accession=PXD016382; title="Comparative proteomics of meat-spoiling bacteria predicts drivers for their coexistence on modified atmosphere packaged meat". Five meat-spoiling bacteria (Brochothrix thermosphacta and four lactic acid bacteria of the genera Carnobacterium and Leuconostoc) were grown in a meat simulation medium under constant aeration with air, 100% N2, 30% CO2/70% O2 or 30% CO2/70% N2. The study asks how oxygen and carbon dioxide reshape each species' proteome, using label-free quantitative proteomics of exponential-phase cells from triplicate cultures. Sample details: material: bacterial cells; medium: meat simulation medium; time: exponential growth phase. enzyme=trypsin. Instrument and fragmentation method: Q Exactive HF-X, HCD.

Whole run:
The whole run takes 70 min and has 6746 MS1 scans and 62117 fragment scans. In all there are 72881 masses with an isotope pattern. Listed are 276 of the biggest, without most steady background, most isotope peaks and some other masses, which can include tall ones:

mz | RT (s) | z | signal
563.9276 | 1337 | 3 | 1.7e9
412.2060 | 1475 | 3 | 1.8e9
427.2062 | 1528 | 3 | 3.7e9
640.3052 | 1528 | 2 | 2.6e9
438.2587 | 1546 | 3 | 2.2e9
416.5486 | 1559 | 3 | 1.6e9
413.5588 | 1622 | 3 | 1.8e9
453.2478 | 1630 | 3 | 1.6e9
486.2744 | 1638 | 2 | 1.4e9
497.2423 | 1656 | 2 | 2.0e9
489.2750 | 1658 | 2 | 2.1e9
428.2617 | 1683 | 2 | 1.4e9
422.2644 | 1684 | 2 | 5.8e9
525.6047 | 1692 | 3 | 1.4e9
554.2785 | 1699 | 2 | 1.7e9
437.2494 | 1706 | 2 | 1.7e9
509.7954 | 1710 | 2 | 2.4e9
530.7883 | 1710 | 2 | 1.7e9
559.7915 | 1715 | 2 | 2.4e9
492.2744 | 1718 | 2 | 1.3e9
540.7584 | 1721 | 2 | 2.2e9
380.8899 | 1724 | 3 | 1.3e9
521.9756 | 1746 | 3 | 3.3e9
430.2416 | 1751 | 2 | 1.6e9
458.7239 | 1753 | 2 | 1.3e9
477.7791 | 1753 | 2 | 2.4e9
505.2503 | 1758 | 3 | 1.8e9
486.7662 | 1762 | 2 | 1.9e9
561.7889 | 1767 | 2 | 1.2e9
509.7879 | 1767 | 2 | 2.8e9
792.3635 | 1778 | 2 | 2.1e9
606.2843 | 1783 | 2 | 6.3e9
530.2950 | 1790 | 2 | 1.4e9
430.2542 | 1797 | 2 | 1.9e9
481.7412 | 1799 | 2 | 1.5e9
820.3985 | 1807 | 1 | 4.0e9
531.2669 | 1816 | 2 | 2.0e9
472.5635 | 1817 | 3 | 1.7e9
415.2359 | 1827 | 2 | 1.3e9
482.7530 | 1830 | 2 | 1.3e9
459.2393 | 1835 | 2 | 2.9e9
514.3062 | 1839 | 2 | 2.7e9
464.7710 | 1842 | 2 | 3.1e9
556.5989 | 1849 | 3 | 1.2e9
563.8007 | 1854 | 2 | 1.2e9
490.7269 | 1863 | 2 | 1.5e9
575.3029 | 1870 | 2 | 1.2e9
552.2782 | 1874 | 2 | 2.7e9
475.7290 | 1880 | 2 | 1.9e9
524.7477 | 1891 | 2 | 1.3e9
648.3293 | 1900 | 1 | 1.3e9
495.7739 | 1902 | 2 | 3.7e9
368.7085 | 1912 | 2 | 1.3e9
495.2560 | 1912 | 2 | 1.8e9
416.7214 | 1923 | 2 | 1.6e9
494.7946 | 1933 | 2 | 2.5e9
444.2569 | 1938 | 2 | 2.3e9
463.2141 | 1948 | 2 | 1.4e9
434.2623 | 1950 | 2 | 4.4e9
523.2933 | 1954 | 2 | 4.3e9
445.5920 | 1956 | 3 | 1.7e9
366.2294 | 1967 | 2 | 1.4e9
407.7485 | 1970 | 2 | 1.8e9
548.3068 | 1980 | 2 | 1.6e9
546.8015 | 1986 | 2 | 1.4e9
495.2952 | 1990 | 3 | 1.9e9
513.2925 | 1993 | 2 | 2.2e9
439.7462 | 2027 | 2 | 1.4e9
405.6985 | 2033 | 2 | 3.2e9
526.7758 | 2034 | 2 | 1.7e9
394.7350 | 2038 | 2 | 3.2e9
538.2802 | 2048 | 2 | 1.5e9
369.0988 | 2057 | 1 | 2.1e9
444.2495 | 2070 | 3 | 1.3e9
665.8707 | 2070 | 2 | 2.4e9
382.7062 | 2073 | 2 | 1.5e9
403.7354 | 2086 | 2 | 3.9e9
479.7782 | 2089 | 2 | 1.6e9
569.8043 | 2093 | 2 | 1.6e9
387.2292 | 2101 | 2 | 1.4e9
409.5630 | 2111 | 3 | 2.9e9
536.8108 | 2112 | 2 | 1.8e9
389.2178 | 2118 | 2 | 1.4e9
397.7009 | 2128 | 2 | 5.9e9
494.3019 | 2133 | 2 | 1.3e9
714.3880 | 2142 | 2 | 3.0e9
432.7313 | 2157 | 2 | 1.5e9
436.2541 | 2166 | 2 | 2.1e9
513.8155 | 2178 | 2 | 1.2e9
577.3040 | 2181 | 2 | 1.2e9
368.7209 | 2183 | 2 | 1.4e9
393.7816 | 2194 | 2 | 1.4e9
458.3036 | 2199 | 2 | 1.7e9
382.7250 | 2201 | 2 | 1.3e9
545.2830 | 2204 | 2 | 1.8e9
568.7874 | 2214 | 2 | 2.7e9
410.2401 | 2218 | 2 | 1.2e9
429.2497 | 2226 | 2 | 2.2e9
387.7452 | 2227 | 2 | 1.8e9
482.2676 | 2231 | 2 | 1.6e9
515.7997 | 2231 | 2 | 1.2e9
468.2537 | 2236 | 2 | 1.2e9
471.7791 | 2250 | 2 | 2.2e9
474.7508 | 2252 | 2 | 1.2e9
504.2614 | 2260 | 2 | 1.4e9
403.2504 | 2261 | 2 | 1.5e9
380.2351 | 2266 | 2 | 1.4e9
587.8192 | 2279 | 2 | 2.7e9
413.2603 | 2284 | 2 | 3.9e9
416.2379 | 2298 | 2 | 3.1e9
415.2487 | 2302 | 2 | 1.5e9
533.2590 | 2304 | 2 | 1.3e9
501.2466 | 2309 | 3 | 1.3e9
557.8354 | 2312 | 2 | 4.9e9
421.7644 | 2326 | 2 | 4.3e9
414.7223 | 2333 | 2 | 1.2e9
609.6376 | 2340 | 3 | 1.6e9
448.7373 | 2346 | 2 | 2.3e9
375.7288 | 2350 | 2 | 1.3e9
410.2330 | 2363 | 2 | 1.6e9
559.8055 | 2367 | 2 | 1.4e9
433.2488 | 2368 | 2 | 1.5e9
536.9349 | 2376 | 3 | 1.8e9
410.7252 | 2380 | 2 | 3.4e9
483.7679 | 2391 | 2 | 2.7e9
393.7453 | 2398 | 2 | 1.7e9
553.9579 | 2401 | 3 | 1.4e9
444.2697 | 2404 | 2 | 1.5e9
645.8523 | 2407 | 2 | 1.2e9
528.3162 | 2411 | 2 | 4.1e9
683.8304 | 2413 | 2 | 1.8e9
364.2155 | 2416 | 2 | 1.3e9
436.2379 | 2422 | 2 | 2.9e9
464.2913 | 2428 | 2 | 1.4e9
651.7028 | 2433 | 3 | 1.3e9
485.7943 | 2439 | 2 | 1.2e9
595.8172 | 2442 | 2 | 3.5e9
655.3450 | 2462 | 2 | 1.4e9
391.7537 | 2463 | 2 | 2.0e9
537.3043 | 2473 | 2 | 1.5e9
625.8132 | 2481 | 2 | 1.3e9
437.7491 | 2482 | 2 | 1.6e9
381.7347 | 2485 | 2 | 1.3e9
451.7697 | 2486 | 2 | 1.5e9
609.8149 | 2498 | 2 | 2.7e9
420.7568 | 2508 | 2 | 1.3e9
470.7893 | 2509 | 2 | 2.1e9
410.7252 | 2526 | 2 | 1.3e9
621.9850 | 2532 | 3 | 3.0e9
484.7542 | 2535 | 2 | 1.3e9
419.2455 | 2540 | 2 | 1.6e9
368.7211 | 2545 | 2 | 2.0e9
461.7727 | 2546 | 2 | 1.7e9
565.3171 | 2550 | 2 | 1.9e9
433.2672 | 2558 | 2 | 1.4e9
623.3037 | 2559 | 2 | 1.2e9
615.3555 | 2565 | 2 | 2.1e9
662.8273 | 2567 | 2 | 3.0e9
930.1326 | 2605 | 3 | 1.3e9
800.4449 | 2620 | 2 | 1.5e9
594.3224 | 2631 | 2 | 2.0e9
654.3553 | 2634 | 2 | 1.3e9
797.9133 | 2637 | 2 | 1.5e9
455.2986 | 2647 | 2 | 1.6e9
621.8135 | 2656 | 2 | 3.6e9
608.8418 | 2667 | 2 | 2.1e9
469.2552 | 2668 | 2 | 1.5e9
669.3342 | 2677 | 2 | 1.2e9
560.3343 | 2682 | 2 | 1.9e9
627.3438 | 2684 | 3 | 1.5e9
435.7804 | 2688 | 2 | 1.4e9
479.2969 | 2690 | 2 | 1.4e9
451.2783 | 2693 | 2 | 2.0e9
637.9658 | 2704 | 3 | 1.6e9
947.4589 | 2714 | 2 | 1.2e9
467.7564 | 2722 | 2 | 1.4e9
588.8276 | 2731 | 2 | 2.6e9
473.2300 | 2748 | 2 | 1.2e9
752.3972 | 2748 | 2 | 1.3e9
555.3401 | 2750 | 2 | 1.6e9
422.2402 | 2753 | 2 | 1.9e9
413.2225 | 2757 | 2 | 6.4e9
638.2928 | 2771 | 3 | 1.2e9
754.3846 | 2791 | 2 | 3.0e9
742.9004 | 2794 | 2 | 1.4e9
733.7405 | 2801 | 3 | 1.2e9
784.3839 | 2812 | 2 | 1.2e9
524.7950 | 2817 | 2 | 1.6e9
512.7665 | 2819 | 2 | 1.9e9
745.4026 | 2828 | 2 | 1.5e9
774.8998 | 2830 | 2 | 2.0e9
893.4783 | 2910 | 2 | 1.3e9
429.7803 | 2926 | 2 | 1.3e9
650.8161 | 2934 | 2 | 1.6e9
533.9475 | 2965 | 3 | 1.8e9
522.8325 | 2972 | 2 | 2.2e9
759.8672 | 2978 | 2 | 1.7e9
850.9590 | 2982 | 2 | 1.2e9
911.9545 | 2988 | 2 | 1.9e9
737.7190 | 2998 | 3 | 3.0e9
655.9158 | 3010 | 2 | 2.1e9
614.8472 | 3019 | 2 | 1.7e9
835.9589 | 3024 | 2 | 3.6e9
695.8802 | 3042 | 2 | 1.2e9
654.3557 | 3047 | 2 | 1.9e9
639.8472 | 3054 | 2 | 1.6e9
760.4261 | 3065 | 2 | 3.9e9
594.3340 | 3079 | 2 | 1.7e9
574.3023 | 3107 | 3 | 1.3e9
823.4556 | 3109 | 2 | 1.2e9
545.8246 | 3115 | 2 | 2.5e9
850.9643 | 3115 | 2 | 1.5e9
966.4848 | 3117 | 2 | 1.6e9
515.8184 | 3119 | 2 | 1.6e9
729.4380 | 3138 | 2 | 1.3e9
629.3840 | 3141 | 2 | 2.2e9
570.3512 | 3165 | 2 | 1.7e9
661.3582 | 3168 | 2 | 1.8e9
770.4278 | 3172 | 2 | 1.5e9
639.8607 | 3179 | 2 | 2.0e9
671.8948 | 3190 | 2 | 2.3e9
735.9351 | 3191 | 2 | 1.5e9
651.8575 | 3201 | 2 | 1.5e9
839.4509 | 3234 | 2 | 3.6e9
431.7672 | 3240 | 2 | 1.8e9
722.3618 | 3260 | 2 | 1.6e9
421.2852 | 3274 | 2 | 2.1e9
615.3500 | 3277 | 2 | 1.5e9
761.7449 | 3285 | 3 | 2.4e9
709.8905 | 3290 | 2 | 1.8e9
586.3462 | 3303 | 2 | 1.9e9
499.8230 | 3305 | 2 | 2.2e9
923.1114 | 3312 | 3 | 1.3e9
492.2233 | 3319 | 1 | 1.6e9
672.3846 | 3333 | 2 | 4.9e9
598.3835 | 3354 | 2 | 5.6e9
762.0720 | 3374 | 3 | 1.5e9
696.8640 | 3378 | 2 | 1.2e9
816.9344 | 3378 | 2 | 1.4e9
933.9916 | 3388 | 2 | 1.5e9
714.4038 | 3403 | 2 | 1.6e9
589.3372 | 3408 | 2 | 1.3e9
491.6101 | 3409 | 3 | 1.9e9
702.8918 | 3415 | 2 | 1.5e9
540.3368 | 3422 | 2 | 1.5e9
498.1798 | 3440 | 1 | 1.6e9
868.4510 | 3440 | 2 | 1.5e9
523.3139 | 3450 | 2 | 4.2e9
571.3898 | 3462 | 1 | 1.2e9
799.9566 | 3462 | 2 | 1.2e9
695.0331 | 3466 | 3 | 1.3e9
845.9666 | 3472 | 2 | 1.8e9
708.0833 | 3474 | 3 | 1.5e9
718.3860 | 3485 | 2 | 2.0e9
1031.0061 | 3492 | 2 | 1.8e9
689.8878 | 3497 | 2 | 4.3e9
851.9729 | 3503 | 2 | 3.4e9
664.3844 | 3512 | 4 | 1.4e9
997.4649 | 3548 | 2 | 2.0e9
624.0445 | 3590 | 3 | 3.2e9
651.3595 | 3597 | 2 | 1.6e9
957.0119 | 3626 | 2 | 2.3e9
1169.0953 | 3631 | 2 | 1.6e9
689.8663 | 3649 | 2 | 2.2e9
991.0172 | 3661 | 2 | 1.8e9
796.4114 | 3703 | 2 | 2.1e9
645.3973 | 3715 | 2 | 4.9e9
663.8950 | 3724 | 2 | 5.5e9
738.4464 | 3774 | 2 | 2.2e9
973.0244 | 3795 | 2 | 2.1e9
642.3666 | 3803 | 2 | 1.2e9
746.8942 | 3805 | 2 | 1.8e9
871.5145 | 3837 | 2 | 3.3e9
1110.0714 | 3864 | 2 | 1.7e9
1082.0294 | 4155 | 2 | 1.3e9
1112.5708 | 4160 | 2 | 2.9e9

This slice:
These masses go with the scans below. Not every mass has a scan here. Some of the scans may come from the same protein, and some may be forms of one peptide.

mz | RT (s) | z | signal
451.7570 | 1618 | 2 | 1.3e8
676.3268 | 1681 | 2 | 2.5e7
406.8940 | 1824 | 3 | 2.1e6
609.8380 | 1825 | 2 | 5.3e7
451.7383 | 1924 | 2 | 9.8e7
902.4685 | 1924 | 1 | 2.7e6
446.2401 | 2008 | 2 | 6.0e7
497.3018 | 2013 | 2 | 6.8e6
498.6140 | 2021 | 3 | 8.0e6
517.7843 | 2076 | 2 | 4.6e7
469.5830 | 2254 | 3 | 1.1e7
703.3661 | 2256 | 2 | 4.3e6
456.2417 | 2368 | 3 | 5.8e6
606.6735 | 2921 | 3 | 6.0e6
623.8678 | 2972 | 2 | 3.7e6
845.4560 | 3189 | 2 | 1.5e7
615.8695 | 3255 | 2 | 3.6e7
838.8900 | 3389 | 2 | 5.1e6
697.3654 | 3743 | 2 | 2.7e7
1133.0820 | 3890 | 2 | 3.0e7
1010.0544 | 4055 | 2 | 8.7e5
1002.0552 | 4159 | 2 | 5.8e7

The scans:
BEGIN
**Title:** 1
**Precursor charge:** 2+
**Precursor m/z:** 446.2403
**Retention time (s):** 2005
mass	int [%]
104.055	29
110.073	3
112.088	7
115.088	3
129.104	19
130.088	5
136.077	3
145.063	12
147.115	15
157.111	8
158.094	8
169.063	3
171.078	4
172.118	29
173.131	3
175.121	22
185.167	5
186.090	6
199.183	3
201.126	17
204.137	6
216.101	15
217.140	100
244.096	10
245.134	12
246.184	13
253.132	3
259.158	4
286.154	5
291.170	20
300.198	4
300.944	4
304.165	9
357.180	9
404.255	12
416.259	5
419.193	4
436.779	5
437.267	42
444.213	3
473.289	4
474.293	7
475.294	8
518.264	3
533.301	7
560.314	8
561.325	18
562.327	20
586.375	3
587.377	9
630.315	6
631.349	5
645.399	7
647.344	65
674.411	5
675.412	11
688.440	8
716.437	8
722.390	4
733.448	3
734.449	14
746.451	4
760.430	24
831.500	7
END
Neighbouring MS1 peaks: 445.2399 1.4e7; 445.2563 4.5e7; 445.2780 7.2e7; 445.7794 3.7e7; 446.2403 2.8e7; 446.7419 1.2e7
Peaks accounted for: Imm-M (104.055) | y1-H2O (129.104) | y1-NH3 (130.088) | internal SG (145.063) | y1 (147.115) | internal LS-CO (173.131) | internal LS (201.126) | y2 (204.137) | internal NE-CO (216.101) | a2 (217.140) | internal NE (244.096) | b2 (245.134) | y3 (291.170) | internal INE (357.180) | y4 (404.255) | internal NELS (444.213) | y5 (533.301) | y6-NH3 (630.315) | y6 (647.344) | y7 (760.430)
Leading candidate: MINELSGK (confidence 99%)
From: Heme ABC transporter ATP-binding protein (CKN69_12510, A0A2R8A253)

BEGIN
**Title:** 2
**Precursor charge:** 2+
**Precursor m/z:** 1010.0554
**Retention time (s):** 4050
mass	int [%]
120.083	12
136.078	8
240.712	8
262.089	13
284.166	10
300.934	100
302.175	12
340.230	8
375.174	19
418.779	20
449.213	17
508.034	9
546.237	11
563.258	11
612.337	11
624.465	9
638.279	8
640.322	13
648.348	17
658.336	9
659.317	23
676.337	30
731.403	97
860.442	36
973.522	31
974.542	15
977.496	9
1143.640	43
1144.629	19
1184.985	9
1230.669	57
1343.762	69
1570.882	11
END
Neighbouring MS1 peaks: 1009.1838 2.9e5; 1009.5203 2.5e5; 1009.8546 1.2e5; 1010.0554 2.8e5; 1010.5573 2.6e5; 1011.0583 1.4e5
Peaks accounted for: internal M[+15.9949]N (262.089) | b3-H2O (284.166) | b3 (302.175) | internal LM[+15.9949]N (375.174) | b4 (449.213) | b5-NH3 (546.237) | b5 (563.258) | a6 (648.348) | b6-H2O (658.336) | b6-NH3 (659.317) | b6 (676.337) | y7 (731.403) | y8 (860.442) | y9 (973.522) | y11 (1143.640) | y12 (1230.669) | y13 (1343.762) | y15 (1570.882)
Leading candidate: STLM[+15.9949]NILSGLLEPTSGEIK (confidence 99%)
From: Heme ABC transporter ATP-binding protein (CKN69_12510, A0A2R8A253)

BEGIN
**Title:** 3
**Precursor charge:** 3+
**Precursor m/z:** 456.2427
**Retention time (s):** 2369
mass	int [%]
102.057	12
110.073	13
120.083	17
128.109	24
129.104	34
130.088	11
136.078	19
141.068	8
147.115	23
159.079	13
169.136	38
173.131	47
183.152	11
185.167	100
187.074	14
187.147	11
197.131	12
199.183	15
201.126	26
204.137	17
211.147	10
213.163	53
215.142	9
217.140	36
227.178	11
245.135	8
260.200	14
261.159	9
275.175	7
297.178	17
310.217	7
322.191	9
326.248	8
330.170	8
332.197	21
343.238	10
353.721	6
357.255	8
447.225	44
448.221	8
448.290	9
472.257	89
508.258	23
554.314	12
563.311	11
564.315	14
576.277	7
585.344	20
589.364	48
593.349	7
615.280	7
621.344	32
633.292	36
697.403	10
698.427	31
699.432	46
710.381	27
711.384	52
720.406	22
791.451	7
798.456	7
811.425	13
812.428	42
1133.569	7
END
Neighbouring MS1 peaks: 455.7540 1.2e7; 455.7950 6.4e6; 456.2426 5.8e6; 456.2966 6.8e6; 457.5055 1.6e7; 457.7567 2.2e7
Peaks accounted for: Imm-E (102.057) | Imm-H (110.073) | y1-H2O (129.104) | y1-NH3 (130.088) | y1 (147.115) | a2 (159.079) | b2 (187.074) | y2 (204.137) | y3 (275.175) | y4 (332.197) | y5 (447.225) | b5 (508.258) | a6 (593.349) | y7-H2O (615.280) | b6 (621.344) | y7 (633.292) | b8 (791.451)
Leading candidate: GEIHALLGEN[+0.9840]GAGK (confidence 99%)
From: Heme ABC transporter ATP-binding protein (CKN69_12510, A0A2R8A253)

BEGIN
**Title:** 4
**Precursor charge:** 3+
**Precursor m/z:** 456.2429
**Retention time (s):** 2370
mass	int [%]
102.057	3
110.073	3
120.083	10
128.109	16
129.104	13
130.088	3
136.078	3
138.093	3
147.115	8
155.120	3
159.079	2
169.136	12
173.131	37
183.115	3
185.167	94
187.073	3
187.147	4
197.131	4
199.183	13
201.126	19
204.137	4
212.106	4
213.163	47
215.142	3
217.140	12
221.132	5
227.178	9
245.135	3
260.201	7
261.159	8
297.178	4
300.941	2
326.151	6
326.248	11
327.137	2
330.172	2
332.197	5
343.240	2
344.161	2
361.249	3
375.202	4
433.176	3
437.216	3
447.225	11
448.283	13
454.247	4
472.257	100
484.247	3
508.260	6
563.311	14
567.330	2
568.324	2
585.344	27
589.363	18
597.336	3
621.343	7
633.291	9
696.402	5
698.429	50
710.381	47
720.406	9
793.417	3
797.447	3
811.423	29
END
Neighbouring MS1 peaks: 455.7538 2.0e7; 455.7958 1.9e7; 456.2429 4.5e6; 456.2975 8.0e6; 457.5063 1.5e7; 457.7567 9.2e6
Same precursor as scan 3 and at about the same time. The peaks in common include scan 3's b2, b5, b6, y1, y2, y4, y5 and y7.
Peaks accounted for: Imm-E (102.057) | Imm-H (110.073) | y1-H2O (129.104) | y1-NH3 (130.088) | y3++ (138.093) | y1 (147.115) | a2 (159.079) | b2 (187.073) | y2 (204.137) | y4 (332.197) | b4 (437.216) | y5 (447.225) | b5 (508.260) | b6 (621.343) | y7 (633.291)
Leading candidate: GEIHALLGEN[+0.9840]GAGK (confidence 90%)
From: Heme ABC transporter ATP-binding protein (CKN69_12510, A0A2R8A253)

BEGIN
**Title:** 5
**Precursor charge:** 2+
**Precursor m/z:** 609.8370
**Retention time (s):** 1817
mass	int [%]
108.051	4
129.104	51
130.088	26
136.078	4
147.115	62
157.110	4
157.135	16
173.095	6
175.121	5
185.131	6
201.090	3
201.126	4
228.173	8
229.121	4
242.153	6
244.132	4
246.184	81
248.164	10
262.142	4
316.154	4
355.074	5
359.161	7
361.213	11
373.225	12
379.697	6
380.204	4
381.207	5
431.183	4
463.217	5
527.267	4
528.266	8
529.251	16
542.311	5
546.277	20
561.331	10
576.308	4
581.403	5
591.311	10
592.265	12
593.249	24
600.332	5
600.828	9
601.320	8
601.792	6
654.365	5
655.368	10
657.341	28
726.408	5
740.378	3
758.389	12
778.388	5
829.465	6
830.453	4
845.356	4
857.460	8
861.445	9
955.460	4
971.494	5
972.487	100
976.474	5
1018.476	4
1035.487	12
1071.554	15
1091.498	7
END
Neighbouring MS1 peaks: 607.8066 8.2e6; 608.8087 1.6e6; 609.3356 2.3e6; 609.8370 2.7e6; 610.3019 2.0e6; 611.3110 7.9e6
Peaks accounted for: y1-H2O (129.104) | y1-NH3 (130.088) | y1 (147.115) | internal SI (201.126) | y2-H2O (228.173) | internal ID (229.121) | y2 (246.184) | internal SID (316.154) | y3 (361.213) | b7++ (379.697) | internal DTVD (431.183) | b5 (542.311) | y5 (561.331) | precursor-H2O++ (600.332) | precursor-NH3++ (600.828) | b6 (657.341) | b7-H2O (740.378) | b7 (758.389) | a8 (829.465) | b8 (857.460) | b9-NH3 (955.460) | b9 (972.487) | b10 (1071.554)
Leading candidate: RGQSIDTVDVK at M+1 (confidence 99%)
From: Heme ABC transporter ATP-binding protein (CKN69_12510, A0A2R8A253)

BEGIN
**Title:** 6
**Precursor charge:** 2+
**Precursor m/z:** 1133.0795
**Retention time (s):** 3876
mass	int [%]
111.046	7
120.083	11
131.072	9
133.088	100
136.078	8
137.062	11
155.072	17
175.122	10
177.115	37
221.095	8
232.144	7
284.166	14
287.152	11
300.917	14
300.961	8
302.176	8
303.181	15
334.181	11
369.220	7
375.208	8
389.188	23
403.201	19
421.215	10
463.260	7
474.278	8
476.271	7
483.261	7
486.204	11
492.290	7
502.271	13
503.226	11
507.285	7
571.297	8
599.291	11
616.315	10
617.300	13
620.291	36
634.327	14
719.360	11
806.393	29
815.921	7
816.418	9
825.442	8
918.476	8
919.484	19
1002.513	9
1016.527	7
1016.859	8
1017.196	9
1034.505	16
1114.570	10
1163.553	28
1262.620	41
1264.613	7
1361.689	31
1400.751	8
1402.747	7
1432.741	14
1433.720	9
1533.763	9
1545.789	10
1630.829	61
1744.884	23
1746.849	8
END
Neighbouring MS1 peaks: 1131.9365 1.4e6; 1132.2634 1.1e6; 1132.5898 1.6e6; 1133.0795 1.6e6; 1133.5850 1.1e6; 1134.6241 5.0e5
Peaks accounted for: Imm-Y (136.078) | y1 (175.122) | b2 (221.095) | y2 (303.181) | b3 (334.181) | internal PTAV (369.220) | b4-H2O (403.201) | b4 (421.215) | b5-H2O (502.271) | b6-H2O (616.315) | b6-NH3 (617.300) | y5 (620.291) | b6 (634.327) | y6 (719.360) | y7 (806.393) | y15++ (815.921) | y15++ iso1 (816.418) | y8 (919.484) | y9 (1034.505) | y10 (1163.553) | y11 (1262.620) | y12 (1361.689) | y13 (1432.741) | y14 (1533.763) | b15 (1545.789) | y15 (1630.829) | y16 (1744.884)
Leading candidate: YGLSVNPTAVVEDISVGMEQR at M+1 (confidence 90%)
From: Heme ABC transporter ATP-binding protein (CKN69_12510, A0A2R8A253)

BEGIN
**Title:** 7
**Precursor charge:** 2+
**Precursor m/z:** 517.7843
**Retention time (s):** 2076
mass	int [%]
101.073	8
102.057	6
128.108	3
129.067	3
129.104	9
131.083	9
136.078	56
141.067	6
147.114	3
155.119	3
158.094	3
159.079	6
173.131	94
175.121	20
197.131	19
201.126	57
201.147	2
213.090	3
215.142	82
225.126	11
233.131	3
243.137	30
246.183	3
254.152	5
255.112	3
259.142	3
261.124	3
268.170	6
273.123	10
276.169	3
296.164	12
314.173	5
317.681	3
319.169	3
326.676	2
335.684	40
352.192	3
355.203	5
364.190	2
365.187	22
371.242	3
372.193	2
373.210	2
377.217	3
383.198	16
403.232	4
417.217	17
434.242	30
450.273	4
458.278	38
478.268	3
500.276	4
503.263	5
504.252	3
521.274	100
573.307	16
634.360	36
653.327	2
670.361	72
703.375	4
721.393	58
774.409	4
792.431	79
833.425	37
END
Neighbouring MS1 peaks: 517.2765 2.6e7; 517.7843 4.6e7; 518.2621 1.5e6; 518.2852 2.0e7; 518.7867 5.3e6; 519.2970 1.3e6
Peaks accounted for: a1 (102.057) | internal AS-CO (131.083) | internal AS-H2O (141.067) | y1-NH3 (158.094) | internal AS (159.079) | y1 (175.121) | a2 (215.142) | b2-H2O (225.126) | b2 (243.137) | y2-NH3 (259.142) | y2 (276.169) | b3-H2O (296.164) | b3 (314.173) | y6++ (317.681) | y7-H2O++ (352.192) | y3 (377.217) | b4-H2O (383.198) | y4-NH3 (417.217) | y4 (434.242) | y5-H2O (503.263) | y5-NH3 (504.252) | y5 (521.274) | y6 (634.360) | y7-H2O (703.375) | y7 (721.393) | y8 (792.431)
Leading candidate: ELASLSGTTR (confidence 99%)
From: Crp/Fnr family transcriptional regulator (CKN69_08520, A0A2R7ZZQ5)
Further peaks fit a co-eluting peptide: TVYPDSPVR (2+, m/z 517.28): b2 (201.126) | b3 (364.190) | y3 (371.242) | y4 (458.278) | y5 (573.307) | y6 (670.361) | y7 (833.425)

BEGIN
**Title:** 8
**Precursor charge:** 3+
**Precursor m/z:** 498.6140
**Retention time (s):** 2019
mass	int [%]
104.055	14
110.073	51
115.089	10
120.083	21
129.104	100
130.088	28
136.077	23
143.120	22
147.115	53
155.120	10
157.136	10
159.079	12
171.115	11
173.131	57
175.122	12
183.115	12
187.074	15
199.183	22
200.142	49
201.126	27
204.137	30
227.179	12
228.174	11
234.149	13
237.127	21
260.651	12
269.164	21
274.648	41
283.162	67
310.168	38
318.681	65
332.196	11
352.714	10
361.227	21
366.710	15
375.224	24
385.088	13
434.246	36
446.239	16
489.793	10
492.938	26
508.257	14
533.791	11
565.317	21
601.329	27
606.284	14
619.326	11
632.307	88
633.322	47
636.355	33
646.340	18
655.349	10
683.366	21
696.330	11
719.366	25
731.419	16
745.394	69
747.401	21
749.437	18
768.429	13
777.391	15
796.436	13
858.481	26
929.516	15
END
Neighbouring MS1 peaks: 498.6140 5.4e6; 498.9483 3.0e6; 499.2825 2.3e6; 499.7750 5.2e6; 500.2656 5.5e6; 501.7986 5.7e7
Relative to scan 4, this peptide measures about 127.11 Da heavier. The peaks in common include scan 4's y1, y2 and y4.
Peaks accounted for: Imm-H (110.073) | y1-H2O (129.104) | y1-NH3 (130.088) | internal LG-CO (143.120) | y1 (147.115) | internal GE-CO (159.079) | internal LG (171.115) | internal GE (187.074) | internal LL-CO (199.183) | y2 (204.137) | internal LL (227.179) | b5-NH3++ (274.648) | b5++ (283.162) | b6-NH3++ (310.168) | b6++ (318.681) | y4 (332.196) | b7-NH3++ (366.710) | b7++ (375.224) | y5 (446.239) | precursor-NH3+++ (492.938) | y11++ (533.791) | b5 (565.317) | b12-H2O++ (601.329) | b6-NH3 (619.326) | y7 (632.307) | b6 (636.355) | y13-NH3++ (646.340) | y14++ (683.366) | y8 (745.394) | b7 (749.437) | y9 (858.481) | y10 (929.516)
Leading candidate: KGEIHALLGENGAGK (confidence 99%)
From: Heme ABC transporter ATP-binding protein (CKN69_12510, A0A2R8A253)

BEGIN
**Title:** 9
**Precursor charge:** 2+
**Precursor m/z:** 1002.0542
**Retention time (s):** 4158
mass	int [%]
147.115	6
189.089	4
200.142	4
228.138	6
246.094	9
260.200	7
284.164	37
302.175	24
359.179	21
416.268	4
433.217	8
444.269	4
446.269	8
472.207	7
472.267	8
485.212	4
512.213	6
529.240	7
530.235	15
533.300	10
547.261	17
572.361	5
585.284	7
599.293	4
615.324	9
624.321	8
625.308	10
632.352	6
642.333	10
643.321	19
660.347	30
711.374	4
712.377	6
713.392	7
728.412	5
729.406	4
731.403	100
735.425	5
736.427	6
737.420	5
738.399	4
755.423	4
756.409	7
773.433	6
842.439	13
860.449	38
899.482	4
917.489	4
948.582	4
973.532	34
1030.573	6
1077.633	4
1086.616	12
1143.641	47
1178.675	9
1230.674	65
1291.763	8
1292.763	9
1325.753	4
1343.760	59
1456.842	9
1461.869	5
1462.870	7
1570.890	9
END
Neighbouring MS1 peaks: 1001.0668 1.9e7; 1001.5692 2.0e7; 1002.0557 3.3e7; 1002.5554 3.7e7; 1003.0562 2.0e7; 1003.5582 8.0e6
Compared with scan 2, the neutral mass is about 16.00 Da lighter. Recurring here: that scan's b3, y7, y9, y12, y13 and y15. Shifted by that mass: scan 2's b4 to 433.217, b5 to 547.261, b6 to 660.347.
Peaks accounted for: y1 (147.115) | b2 (189.089) | internal NI-CO (200.142) | internal NI (228.138) | internal MN (246.094) | y2 (260.200) | b3-H2O (284.164) | b3 (302.175) | internal LMN (359.179) | b4 (433.217) | y4 (446.269) | internal PTSGE (472.207) | internal LMNI (472.267) | b5-NH3 (530.235) | y5 (533.300) | b5 (547.261) | a6 (632.352) | b6-H2O (642.333) | b6-NH3 (643.321) | b6 (660.347) | y7-H2O (713.392) | y7 (731.403) | b7-H2O (755.423) | b7-NH3 (756.409) | b7 (773.433) | b9-H2O (899.482) | b9 (917.489) | y9 (973.532) | b10 (1030.573) | y10 (1086.616) | y12 (1230.674) | y13-H2O (1325.753) | y13 (1343.760) | y14 (1456.842) | y15 (1570.890)
Leading candidate: STLMNILSGLLEPTSGEIK (confidence 99%)
From: Heme ABC transporter ATP-binding protein (CKN69_12510, A0A2R8A253)

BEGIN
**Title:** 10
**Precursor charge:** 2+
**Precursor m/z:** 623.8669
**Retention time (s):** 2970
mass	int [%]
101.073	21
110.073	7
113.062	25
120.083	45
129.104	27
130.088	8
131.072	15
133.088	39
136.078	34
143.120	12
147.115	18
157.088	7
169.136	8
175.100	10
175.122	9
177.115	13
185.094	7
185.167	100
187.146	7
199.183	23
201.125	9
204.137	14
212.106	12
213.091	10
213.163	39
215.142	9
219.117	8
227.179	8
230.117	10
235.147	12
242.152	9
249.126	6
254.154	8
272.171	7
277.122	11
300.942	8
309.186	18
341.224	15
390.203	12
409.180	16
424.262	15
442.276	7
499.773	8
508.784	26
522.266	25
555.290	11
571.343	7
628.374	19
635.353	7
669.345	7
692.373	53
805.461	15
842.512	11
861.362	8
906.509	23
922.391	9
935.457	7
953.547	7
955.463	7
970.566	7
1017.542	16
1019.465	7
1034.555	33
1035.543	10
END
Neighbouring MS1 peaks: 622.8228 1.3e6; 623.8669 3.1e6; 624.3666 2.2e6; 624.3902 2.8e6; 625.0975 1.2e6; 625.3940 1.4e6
Peaks accounted for: Imm-Q (101.073) | y1-H2O (129.104) | y1-NH3 (130.088) | y1 (147.115) | a2 (185.167) | internal TI-CO (187.146) | internal IL-CO (199.183) | internal QT-H2O (212.106) | b2 (213.163) | internal TI (215.142) | internal IL (227.179) | internal QT (230.117) | internal IQ (242.152) | b3 (341.224) | y3 (409.180) | b4-H2O (424.262) | b4 (442.276) | y9-H2O++ (508.784) | y4 (522.266) | y6-CH4SO (628.374) | y5 (635.353) | y6 (692.373) | y7 (805.461) | y8-CH4SO (842.512) | y8 (906.509) | y9-CH4SO (970.566) | y9-NH3 (1017.542)
Leading candidate: VIQTIGILM[+15.9949]DK (confidence 99%)
From: Crp/Fnr family transcriptional regulator (CKN69_08520, A0A2R7ZZQ5)

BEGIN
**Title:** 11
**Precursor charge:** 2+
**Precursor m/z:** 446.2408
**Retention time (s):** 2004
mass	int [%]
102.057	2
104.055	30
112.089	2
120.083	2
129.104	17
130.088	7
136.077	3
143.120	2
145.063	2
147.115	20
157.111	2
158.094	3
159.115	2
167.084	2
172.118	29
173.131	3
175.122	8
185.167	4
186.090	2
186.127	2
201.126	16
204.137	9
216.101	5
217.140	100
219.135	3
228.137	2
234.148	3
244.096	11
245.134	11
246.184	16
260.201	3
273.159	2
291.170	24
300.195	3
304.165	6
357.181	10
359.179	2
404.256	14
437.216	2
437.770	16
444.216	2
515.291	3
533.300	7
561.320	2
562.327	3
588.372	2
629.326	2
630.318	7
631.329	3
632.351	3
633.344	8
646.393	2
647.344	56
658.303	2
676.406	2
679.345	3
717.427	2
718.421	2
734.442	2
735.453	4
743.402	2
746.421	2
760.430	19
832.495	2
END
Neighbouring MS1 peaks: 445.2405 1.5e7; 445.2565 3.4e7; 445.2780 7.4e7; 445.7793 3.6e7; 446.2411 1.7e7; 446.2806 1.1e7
Same precursor as scan 1 and at about the same time. The peaks in common include that scan's b2, y1, y2, y3, y4, y5, y6 and y7.
Peaks accounted for: Imm-E (102.057) | Imm-M (104.055) | y1-H2O (129.104) | y1-NH3 (130.088) | internal SG (145.063) | y1 (147.115) | internal LS-CO (173.131) | y2-H2O (186.127) | internal LS (201.126) | y2 (204.137) | internal NE-CO (216.101) | a2 (217.140) | internal IN (228.137) | internal NE (244.096) | b2 (245.134) | y3-H2O (273.159) | y3 (291.170) | internal INE (357.181) | b3 (359.179) | y4 (404.256) | internal NELS (444.216) | y5-H2O (515.291) | y5 (533.300) | y6-NH3 (630.318) | y6 (647.344) | y7-NH3 (743.402) | y7 (760.430)
Leading candidate: MINELSGK (confidence 99%)
From: Heme ABC transporter ATP-binding protein (CKN69_12510, A0A2R8A253)

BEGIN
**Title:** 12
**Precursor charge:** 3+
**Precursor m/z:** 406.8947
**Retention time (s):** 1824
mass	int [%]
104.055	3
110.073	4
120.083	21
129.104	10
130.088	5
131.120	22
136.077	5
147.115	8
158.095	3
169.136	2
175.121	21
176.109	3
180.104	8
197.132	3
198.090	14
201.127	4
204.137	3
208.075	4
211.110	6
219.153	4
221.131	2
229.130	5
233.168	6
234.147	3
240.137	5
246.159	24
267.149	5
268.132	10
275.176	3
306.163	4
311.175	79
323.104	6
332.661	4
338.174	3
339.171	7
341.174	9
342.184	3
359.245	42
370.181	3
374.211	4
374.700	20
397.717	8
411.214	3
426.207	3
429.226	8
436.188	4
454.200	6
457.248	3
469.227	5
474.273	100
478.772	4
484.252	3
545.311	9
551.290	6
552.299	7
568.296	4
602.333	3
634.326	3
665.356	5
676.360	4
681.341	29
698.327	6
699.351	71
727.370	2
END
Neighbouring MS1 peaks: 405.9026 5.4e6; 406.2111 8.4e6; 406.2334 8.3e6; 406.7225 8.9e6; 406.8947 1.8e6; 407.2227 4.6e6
Peaks accounted for: y1-NH3 (130.088) | y1 (147.115) | b3 (342.184) | b4-H2O (411.214) | b4 (429.226) | y6 (676.360)
Leading candidate: RGQSIDTVDVK at M+1 (confidence 30%)
From: Heme ABC transporter ATP-binding protein (CKN69_12510, A0A2R8A253), if the peptide is right

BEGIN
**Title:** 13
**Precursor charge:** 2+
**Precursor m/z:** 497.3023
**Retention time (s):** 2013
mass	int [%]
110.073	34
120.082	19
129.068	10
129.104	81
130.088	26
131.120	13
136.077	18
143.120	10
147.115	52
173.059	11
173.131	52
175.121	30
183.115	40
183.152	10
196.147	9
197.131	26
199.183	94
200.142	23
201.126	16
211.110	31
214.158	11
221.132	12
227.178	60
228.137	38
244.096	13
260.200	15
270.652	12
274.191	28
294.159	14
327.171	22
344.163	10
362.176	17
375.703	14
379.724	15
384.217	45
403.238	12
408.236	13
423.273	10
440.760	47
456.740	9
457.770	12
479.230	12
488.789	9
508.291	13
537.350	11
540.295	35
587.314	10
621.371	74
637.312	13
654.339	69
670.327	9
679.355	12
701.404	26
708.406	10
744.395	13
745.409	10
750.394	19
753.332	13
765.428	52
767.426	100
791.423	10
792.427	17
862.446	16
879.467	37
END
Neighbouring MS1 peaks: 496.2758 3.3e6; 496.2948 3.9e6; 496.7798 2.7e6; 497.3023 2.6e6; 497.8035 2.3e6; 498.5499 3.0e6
Peaks accounted for: Imm-H (110.073) | y1 (175.121) | a2 (199.183) | b2 (227.178) | y4++ (270.652) | y2 (274.191) | y6-NH3++ (375.703) | y6++ (384.217) | y3 (403.238) | y7++ (440.760) | precursor-NH3++ (488.789) | y4 (540.295) | y5-NH3 (637.312) | y5 (654.339) | y6-NH3 (750.394) | y6 (767.426)
Leading candidate: LLLNHEVR (confidence 99%)
From: Crp/Fnr family transcriptional regulator (CKN69_08520, A0A2R7ZZQ5)
Further peaks fit a co-eluting peptide: LNGSPTYIK (2+, m/z 496.78): y1 (147.115) | b2 (228.137) | y2 (260.200) | y5 (621.371) | y6 (708.406) | y7 (765.428) | y8 (879.467)

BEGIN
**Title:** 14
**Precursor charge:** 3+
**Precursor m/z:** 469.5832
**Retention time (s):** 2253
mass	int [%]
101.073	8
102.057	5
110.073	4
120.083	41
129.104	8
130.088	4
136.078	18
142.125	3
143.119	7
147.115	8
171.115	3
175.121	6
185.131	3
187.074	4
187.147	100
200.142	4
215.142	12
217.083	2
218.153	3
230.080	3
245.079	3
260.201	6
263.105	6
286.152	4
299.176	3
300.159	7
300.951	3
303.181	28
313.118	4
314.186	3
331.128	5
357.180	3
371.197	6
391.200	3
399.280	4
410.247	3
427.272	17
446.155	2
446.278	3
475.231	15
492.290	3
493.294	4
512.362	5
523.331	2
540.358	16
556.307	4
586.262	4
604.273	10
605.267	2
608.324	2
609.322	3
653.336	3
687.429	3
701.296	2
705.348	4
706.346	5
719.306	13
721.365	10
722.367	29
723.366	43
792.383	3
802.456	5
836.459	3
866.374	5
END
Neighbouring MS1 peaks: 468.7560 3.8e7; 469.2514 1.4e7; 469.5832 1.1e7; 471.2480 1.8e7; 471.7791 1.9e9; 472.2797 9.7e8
Peaks accounted for: Imm-Q (101.073) | Imm-E (102.057) | Imm-F (120.083) | y1 (175.121) | y2-NH3 (286.152) | internal GQI (299.176) | y2 (303.181) | b3 (314.186) | b4-NH3 (410.247) | b4 (427.272) | y4 (475.231) | a5 (512.362) | b5-NH3 (523.331) | b5 (540.358) | y5-H2O (586.262) | y5 (604.273) | b6 (687.429) | y6-H2O (701.296) | y6 (719.306) | b7 (802.456) | y7 (866.374)
Leading candidate: KGQILFDEGDQR at M+1 (confidence 99%)
From: Crp/Fnr family transcriptional regulator (CKN69_08520, A0A2R7ZZQ5)

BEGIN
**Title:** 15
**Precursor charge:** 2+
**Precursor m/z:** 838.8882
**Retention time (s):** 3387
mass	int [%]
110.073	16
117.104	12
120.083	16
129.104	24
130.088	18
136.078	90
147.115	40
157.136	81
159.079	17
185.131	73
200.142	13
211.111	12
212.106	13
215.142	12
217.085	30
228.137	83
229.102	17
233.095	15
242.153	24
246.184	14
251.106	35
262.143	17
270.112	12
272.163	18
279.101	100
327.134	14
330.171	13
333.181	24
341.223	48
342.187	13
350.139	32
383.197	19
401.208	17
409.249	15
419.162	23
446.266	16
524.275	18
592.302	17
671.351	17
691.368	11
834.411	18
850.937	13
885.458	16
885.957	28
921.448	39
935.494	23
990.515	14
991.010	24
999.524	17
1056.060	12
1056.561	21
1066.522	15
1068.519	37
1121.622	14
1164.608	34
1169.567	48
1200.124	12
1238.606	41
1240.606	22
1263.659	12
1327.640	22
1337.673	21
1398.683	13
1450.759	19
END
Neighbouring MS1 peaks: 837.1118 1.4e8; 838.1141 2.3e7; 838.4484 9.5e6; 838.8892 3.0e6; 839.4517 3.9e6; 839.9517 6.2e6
Peaks accounted for: Imm-F (120.083) | y1-H2O (129.104) | y1-NH3 (130.088) | Imm-Y (136.078) | y1 (147.115) | y2 (246.184) | a2 (251.106) | b2 (279.101) | b3 (350.139) | y3 (409.249) | b4-H2O (419.162) | y4 (524.275) | y5 (671.351) | y6 (834.411) | y7 (921.448) | y8 (1068.519) | y9 (1169.567) | y10 (1240.606) | y11 (1327.640) | y12 (1398.683)
Leading candidate: YDASATFSYFDYVK (confidence 99%)
From: Crp/Fnr family transcriptional regulator (CKN69_08520, A0A2R7ZZQ5)
Further peaks fit a co-eluting peptide: VQLVGDDLFVTNTEK (2+, m/z 839.45): b2 (228.137) | b3 (341.223) | y5 (592.302) | y6 (691.368) | y11 (1238.606) | y12 (1337.673) | y13 (1450.759)

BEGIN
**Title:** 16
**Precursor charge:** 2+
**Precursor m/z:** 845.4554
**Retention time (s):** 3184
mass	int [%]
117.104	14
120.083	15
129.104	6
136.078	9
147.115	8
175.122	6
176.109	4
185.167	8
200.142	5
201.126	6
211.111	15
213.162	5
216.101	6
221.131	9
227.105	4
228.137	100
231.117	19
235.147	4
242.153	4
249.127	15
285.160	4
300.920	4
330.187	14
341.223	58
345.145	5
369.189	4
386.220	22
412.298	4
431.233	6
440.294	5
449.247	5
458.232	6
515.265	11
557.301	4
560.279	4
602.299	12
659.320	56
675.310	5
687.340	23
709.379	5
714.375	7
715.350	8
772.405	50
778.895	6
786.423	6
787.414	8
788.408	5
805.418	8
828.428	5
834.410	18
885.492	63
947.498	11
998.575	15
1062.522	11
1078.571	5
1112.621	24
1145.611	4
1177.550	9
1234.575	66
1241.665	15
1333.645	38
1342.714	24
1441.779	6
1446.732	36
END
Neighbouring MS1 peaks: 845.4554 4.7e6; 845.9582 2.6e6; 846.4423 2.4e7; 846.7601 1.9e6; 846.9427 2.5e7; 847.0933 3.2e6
Peaks accounted for: Imm-F (120.083) | y1 (175.122) | internal NI-CO (200.142) | internal TV (201.126) | a2 (221.131) | internal EP (227.105) | internal NI (228.137) | b2-H2O (231.117) | b2 (249.127) | b3-H2O (330.187) | internal NII (341.223) | internal TEN (345.145) | y3-NH3 (369.189) | y3 (386.220) | b4-H2O (431.233) | b4 (449.247) | internal TENI (458.232) | y4 (515.265) | b5-H2O (560.279) | y5 (602.299) | y6 (659.320) | b6-NH3 (675.310) | y7 (772.405) | b7-H2O (787.414) | b7 (805.418) | y8 (885.492) | y9 (998.575) | y10 (1112.621) | y11 (1241.665) | y12 (1342.714) | y13 (1441.779)
Leading candidate: FTVTENIILGSEPNR (confidence 99%)
From: Heme ABC transporter ATP-binding protein (CKN69_12510, A0A2R8A253)

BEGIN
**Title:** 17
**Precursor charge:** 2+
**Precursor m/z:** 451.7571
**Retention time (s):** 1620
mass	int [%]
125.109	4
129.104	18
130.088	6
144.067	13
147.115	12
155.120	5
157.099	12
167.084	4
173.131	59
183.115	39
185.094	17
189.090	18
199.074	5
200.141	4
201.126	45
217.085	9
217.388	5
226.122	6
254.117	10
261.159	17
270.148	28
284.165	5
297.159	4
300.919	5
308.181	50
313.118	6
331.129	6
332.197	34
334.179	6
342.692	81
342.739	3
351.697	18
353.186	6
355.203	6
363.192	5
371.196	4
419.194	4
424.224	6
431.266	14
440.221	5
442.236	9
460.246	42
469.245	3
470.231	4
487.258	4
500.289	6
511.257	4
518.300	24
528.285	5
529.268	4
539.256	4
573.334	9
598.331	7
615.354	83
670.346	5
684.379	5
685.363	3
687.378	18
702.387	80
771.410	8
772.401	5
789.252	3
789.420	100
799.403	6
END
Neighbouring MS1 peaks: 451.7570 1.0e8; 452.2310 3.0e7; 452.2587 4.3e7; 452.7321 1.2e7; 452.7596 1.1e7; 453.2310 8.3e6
Peaks accounted for: y1-H2O (129.104) | y1-NH3 (130.088) | y1 (147.115) | internal SP-CO (157.099) | internal SP-H2O (167.084) | a2 (173.131) | b2-H2O (183.115) | internal SP (185.094) | b2 (201.126) | y2 (261.159) | b3-H2O (270.148) | internal PSV (284.165) | y6++ (308.181) | y3 (332.197) | y7-H2O++ (342.692) | y7++ (351.697) | internal PSVA (355.203) | internal SPSV (371.196) | y4 (431.266) | internal PSVAN (469.245) | y5-H2O (500.289) | y5 (518.300) | y6-NH3 (598.331) | y6 (615.354) | y7-H2O (684.379) | y7-NH3 (685.363) | y7 (702.387) | y8-H2O (771.410) | y8-NH3 (772.401) | y8 (789.420)
Leading candidate: ISSPSVANK (confidence 99%)
From: Heme ABC transporter ATP-binding protein (CKN69_12510, A0A2R8A253)

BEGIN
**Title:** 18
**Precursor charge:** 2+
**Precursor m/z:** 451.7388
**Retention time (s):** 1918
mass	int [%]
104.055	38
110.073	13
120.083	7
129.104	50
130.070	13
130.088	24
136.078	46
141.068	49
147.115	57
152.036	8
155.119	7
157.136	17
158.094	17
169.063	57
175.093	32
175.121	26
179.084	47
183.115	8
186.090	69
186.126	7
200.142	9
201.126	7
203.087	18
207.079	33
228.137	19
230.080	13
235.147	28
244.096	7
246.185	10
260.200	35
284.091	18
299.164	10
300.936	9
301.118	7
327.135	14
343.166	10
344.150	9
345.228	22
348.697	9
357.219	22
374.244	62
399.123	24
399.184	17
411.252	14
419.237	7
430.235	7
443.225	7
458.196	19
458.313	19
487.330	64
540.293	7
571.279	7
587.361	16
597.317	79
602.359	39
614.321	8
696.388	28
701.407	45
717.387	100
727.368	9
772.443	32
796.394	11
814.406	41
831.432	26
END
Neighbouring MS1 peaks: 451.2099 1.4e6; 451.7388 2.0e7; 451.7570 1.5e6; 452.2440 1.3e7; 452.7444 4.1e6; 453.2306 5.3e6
Peaks accounted for: y1-H2O (129.104) | y1-NH3 (130.088) | y1 (147.115) | a2 (158.094) | b2-NH3 (169.063) | b2 (186.090) | internal IN-CO (200.142) | internal IN (228.137) | internal ND (230.080) | y2 (260.200) | b3-NH3 (284.091) | b3 (301.118) | internal DIN (343.166) | internal DDI (344.150) | y3-NH3 (357.219) | y3 (374.244) | b4-NH3 (399.123) | precursor-NH3++ (443.225) | internal NDDI (458.196) | y4 (487.330) | y5 (602.359) | y6 (717.387) | y7-NH3 (814.406) | y7 (831.432)
Leading candidate: ANDDINLK (confidence 99%)
From: Heme ABC transporter ATP-binding protein (CKN69_12510, A0A2R8A253)
Further peaks fit a co-eluting peptide: MANEIVAR (2+, m/z 452.25): y1 (175.121) | b2 (203.087) | y3 (345.228) | y4 (458.313) | y5 (587.361) | y6 (701.407) | y7 (772.443)

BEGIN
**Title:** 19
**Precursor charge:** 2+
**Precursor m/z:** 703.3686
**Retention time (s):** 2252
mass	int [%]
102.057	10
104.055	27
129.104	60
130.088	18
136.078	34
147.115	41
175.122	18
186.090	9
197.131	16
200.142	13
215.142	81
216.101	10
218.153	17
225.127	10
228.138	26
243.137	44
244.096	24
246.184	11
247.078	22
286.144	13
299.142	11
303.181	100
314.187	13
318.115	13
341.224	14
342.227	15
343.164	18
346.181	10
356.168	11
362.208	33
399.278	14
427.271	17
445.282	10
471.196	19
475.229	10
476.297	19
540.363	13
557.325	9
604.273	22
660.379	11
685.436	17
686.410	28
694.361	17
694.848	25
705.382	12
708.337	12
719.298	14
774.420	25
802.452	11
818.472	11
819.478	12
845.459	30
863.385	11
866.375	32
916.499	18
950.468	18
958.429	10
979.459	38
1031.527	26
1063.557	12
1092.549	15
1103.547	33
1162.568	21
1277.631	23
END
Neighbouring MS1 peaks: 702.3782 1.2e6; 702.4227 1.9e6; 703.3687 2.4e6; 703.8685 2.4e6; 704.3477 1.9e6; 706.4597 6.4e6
Peaks accounted for: Imm-E (102.057) | y1 (175.122) | y2 (303.181) | b3 (314.187) | a4 (399.278) | b4 (427.271) | y4 (475.229) | b5 (540.363) | y5 (604.273) | precursor-H2O++ (694.361) | precursor-NH3++ (694.848) | y6 (719.298) | b7 (802.452) | y7 (866.375) | y8 (979.459) | y9 (1092.549) | b10 (1103.547) | y11 (1277.631)
Leading candidate: KGQILFDEGDQR (confidence 99%)
From: Crp/Fnr family transcriptional regulator (CKN69_08520, A0A2R7ZZQ5)

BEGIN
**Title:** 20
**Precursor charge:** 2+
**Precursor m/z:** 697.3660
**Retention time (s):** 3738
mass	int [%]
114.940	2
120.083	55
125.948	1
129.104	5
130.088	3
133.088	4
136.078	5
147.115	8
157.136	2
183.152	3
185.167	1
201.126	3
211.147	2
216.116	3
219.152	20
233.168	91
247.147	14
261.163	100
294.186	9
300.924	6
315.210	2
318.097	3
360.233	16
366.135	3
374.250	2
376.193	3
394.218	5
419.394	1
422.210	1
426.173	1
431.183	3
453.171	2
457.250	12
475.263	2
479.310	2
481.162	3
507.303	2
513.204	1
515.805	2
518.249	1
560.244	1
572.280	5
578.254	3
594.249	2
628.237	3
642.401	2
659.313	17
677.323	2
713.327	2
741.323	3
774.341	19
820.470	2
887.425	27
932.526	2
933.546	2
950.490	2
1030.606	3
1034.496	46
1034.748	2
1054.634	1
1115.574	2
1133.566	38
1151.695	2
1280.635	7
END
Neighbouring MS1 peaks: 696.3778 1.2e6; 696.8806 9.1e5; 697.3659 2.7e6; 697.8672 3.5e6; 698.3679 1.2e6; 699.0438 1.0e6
Peaks accounted for: Imm-F (120.083) | y1-H2O (129.104) | y1-NH3 (130.088) | Imm-Y (136.078) | y1 (147.115) | internal FV-CO (219.152) | a2 (233.168) | internal FV (247.147) | b2 (261.163) | y2 (294.186) | internal DSD (318.097) | b3 (360.233) | internal SDY (366.135) | internal FLD (376.193) | internal FVF (394.218) | internal DYF (426.173) | internal LDSD (431.183) | y3 (457.250) | internal VFLD (475.263) | a4 (479.310) | internal DSDY (481.162) | b4 (507.303) | internal SDYF (513.204) | y4 (572.280) | y5 (659.313) | y6 (774.341) | y7 (887.425) | y8 (1034.496) | y9 (1133.566) | y10 (1280.635)
Leading candidate: IFVFLDSDYFK (confidence 99%)
From: Crp/Fnr family transcriptional regulator (CKN69_08520, A0A2R7ZZQ5)

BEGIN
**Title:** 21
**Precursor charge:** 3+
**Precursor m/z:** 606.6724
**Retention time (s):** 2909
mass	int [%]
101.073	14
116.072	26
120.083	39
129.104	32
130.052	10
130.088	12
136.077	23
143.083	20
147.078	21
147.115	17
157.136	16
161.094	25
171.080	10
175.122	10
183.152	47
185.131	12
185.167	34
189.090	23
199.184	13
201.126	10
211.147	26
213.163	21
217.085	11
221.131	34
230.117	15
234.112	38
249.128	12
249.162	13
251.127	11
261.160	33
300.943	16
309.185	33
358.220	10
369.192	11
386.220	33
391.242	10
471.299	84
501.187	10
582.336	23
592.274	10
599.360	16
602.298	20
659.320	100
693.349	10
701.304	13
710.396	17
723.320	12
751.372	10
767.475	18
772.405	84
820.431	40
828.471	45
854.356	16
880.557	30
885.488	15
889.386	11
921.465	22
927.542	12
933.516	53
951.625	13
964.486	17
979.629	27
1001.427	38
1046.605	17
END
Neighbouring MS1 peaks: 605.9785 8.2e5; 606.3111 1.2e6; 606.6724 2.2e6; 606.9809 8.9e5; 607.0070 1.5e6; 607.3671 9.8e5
Against scan 16, the neutral mass is about 128.10 Da heavier. Shared peaks include scan 16's y1, y3, y5, y6, y7 and y8. Moved by the same mass: scan 16's b7 to 933.516 (b8 here).
Peaks accounted for: Imm-F (120.083) | y1 (175.122) | y4-H2O++ (249.128) | y3-NH3 (369.192) | y3 (386.220) | y5 (602.298) | y6 (659.320) | y7 (772.405) | b7 (820.431) | y8 (885.488) | b8 (933.516) | b9 (1046.605)
Leading candidate: KFTVTENIILGSEPNR (confidence 90%)
From: Heme ABC transporter ATP-binding protein (CKN69_12510, A0A2R8A253)

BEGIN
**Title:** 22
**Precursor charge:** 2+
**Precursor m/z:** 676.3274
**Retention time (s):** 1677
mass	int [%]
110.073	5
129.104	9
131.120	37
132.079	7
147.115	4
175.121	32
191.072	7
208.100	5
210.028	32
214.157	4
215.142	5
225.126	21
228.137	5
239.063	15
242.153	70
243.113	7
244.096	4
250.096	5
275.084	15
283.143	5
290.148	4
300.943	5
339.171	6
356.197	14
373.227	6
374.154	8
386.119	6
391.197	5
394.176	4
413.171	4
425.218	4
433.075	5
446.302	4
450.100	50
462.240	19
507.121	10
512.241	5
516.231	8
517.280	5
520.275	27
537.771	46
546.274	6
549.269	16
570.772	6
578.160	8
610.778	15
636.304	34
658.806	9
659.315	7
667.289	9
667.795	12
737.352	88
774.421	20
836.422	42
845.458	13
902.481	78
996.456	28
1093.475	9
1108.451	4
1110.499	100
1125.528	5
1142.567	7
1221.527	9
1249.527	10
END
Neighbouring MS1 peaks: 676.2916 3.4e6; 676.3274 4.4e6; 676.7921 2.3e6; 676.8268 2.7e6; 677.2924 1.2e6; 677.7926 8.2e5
Peaks accounted for: y1 (175.121) | a2 (214.157) | b2-NH3 (225.126) | b2 (242.153) | internal QN (243.113) | internal NC[+57.0215] (275.084) | y2 (290.148) | b3-NH3 (339.171) | b3 (356.197) | internal NC[+57.0215]V (374.154) | y3 (391.197) | y4 (462.240) | b4 (516.231) | y5 (549.269) | y11-H2O++ (610.778) | y6 (636.304) | y7 (737.352) | y8 (836.422) | y9 (996.456) | y10-NH3 (1093.475) | y10 (1110.499) | y11-NH3 (1221.527)
Leading candidate: LQNC[+57.0215]VTSSATDR (confidence 99%)
From: Crp/Fnr family transcriptional regulator (CKN69_08520, A0A2R7ZZQ5)

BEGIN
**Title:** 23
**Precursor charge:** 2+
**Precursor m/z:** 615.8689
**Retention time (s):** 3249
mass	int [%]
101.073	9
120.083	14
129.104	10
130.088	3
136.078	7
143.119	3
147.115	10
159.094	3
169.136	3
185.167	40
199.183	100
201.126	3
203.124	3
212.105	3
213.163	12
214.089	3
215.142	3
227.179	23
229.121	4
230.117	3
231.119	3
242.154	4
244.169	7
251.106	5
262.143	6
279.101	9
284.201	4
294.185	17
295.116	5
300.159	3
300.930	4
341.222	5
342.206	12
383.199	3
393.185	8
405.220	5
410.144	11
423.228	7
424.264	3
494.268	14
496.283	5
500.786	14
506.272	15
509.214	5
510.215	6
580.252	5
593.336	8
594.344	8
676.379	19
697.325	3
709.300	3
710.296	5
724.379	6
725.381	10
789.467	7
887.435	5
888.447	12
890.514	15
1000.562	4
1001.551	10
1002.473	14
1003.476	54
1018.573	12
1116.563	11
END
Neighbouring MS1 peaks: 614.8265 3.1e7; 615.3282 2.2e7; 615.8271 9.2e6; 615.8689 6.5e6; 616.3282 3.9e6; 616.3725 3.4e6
Relative to scan 10, the neutral mass is about 16.00 Da lighter. Recurring here: scan 10's b2, b3 and y1. Shifted by that mass: that scan's y3 to 393.185, y4 to 506.272, y6 to 676.379, y7 to 789.467, y8 to 890.514.
Peaks accounted for: Imm-Q (101.073) | y1-H2O (129.104) | y1-NH3 (130.088) | y1 (147.115) | a2 (185.167) | b2 (213.163) | y2 (262.143) | internal IGI (284.201) | b3 (341.222) | y3 (393.185) | b4-H2O (424.264) | y9-H2O++ (500.786) | y4 (506.272) | y6 (676.379) | y7 (789.467) | y8 (890.514) | y9-H2O (1000.562) | y9-NH3 (1001.551) | y9 (1018.573)
Leading candidate: VIQTIGILMDK (confidence 99%)
From: Crp/Fnr family transcriptional regulator (CKN69_08520, A0A2R7ZZQ5)
Further peaks fit a co-eluting peptide: IIDYMVAEFK (2+, m/z 614.83): b2 (227.179) | y2 (294.185) | b3 (342.206) | y3 (423.228) | y4 (494.268) | y5 (593.336) | y6 (724.379) | y8 (1002.473)

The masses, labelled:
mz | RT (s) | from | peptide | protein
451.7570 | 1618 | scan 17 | ISSPSVANK | Heme ABC transporter ATP-binding protein (A0A2R8A253)
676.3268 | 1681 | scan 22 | LQNC[+57.0215]VTSSATDR | Crp/Fnr family transcriptional regulator (A0A2R7ZZQ5)
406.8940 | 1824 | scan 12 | RGQSIDTVDVK at M+1 (only a guess) | Heme ABC transporter ATP-binding protein (A0A2R8A253), if the peptide is right
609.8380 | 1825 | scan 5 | RGQSIDTVDVK at M+1 | Heme ABC transporter ATP-binding protein (A0A2R8A253)
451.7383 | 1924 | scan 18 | ANDDINLK | Heme ABC transporter ATP-binding protein (A0A2R8A253)
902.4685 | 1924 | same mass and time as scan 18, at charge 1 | ANDDINLK | Heme ABC transporter ATP-binding protein (A0A2R8A253)
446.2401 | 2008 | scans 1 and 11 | MINELSGK | Heme ABC transporter ATP-binding protein (A0A2R8A253)
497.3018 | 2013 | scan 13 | LLLNHEVR | Crp/Fnr family transcriptional regulator (A0A2R7ZZQ5)
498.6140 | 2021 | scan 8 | KGEIHALLGENGAGK | Heme ABC transporter ATP-binding protein (A0A2R8A253)
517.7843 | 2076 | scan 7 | ELASLSGTTR | Crp/Fnr family transcriptional regulator (A0A2R7ZZQ5)
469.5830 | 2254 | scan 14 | KGQILFDEGDQR at M+1 | Crp/Fnr family transcriptional regulator (A0A2R7ZZQ5)
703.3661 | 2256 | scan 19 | KGQILFDEGDQR | Crp/Fnr family transcriptional regulator (A0A2R7ZZQ5)
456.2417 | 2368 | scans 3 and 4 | GEIHALLGEN[+0.9840]GAGK | Heme ABC transporter ATP-binding protein (A0A2R8A253)
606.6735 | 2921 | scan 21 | KFTVTENIILGSEPNR | Heme ABC transporter ATP-binding protein (A0A2R8A253)
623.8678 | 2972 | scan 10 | VIQTIGILM[+15.9949]DK | Crp/Fnr family transcriptional regulator (A0A2R7ZZQ5)
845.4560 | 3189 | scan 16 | FTVTENIILGSEPNR | Heme ABC transporter ATP-binding protein (A0A2R8A253)
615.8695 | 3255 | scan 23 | VIQTIGILMDK | Crp/Fnr family transcriptional regulator (A0A2R7ZZQ5)
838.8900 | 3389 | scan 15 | YDASATFSYFDYVK | Crp/Fnr family transcriptional regulator (A0A2R7ZZQ5)
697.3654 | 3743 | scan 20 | IFVFLDSDYFK | Crp/Fnr family transcriptional regulator (A0A2R7ZZQ5)
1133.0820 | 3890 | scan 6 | YGLSVNPTAVVEDISVGMEQR at M+1 | Heme ABC transporter ATP-binding protein (A0A2R8A253)
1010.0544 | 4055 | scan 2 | STLM[+15.9949]NILSGLLEPTSGEIK | Heme ABC transporter ATP-binding protein (A0A2R8A253)
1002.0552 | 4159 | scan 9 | STLMNILSGLLEPTSGEIK | Heme ABC transporter ATP-binding protein (A0A2R8A253)

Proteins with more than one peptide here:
- Scans 1, 2, 3, 4, 5, 6, 8, 9, 11, 16, 17, 18 and 21: 10 peptides of Heme ABC transporter ATP-binding protein (CKN69_12510, A0A2R8A253). These scans cover residues 22-29, 32-65, 73-81, 96-111, 123-151 and 218-228 of its 529 residues. Scan 12 may belong here too.
- Scans 7, 10, 13, 14, 15, 19, 20, 22 and 23: 7 peptides of Crp/Fnr family transcriptional regulator (CKN69_08520, A0A2R7ZZQ5). These scans cover residues 42-53, 69-82, 139-169, 189-198 and 220-230 of its 233 residues.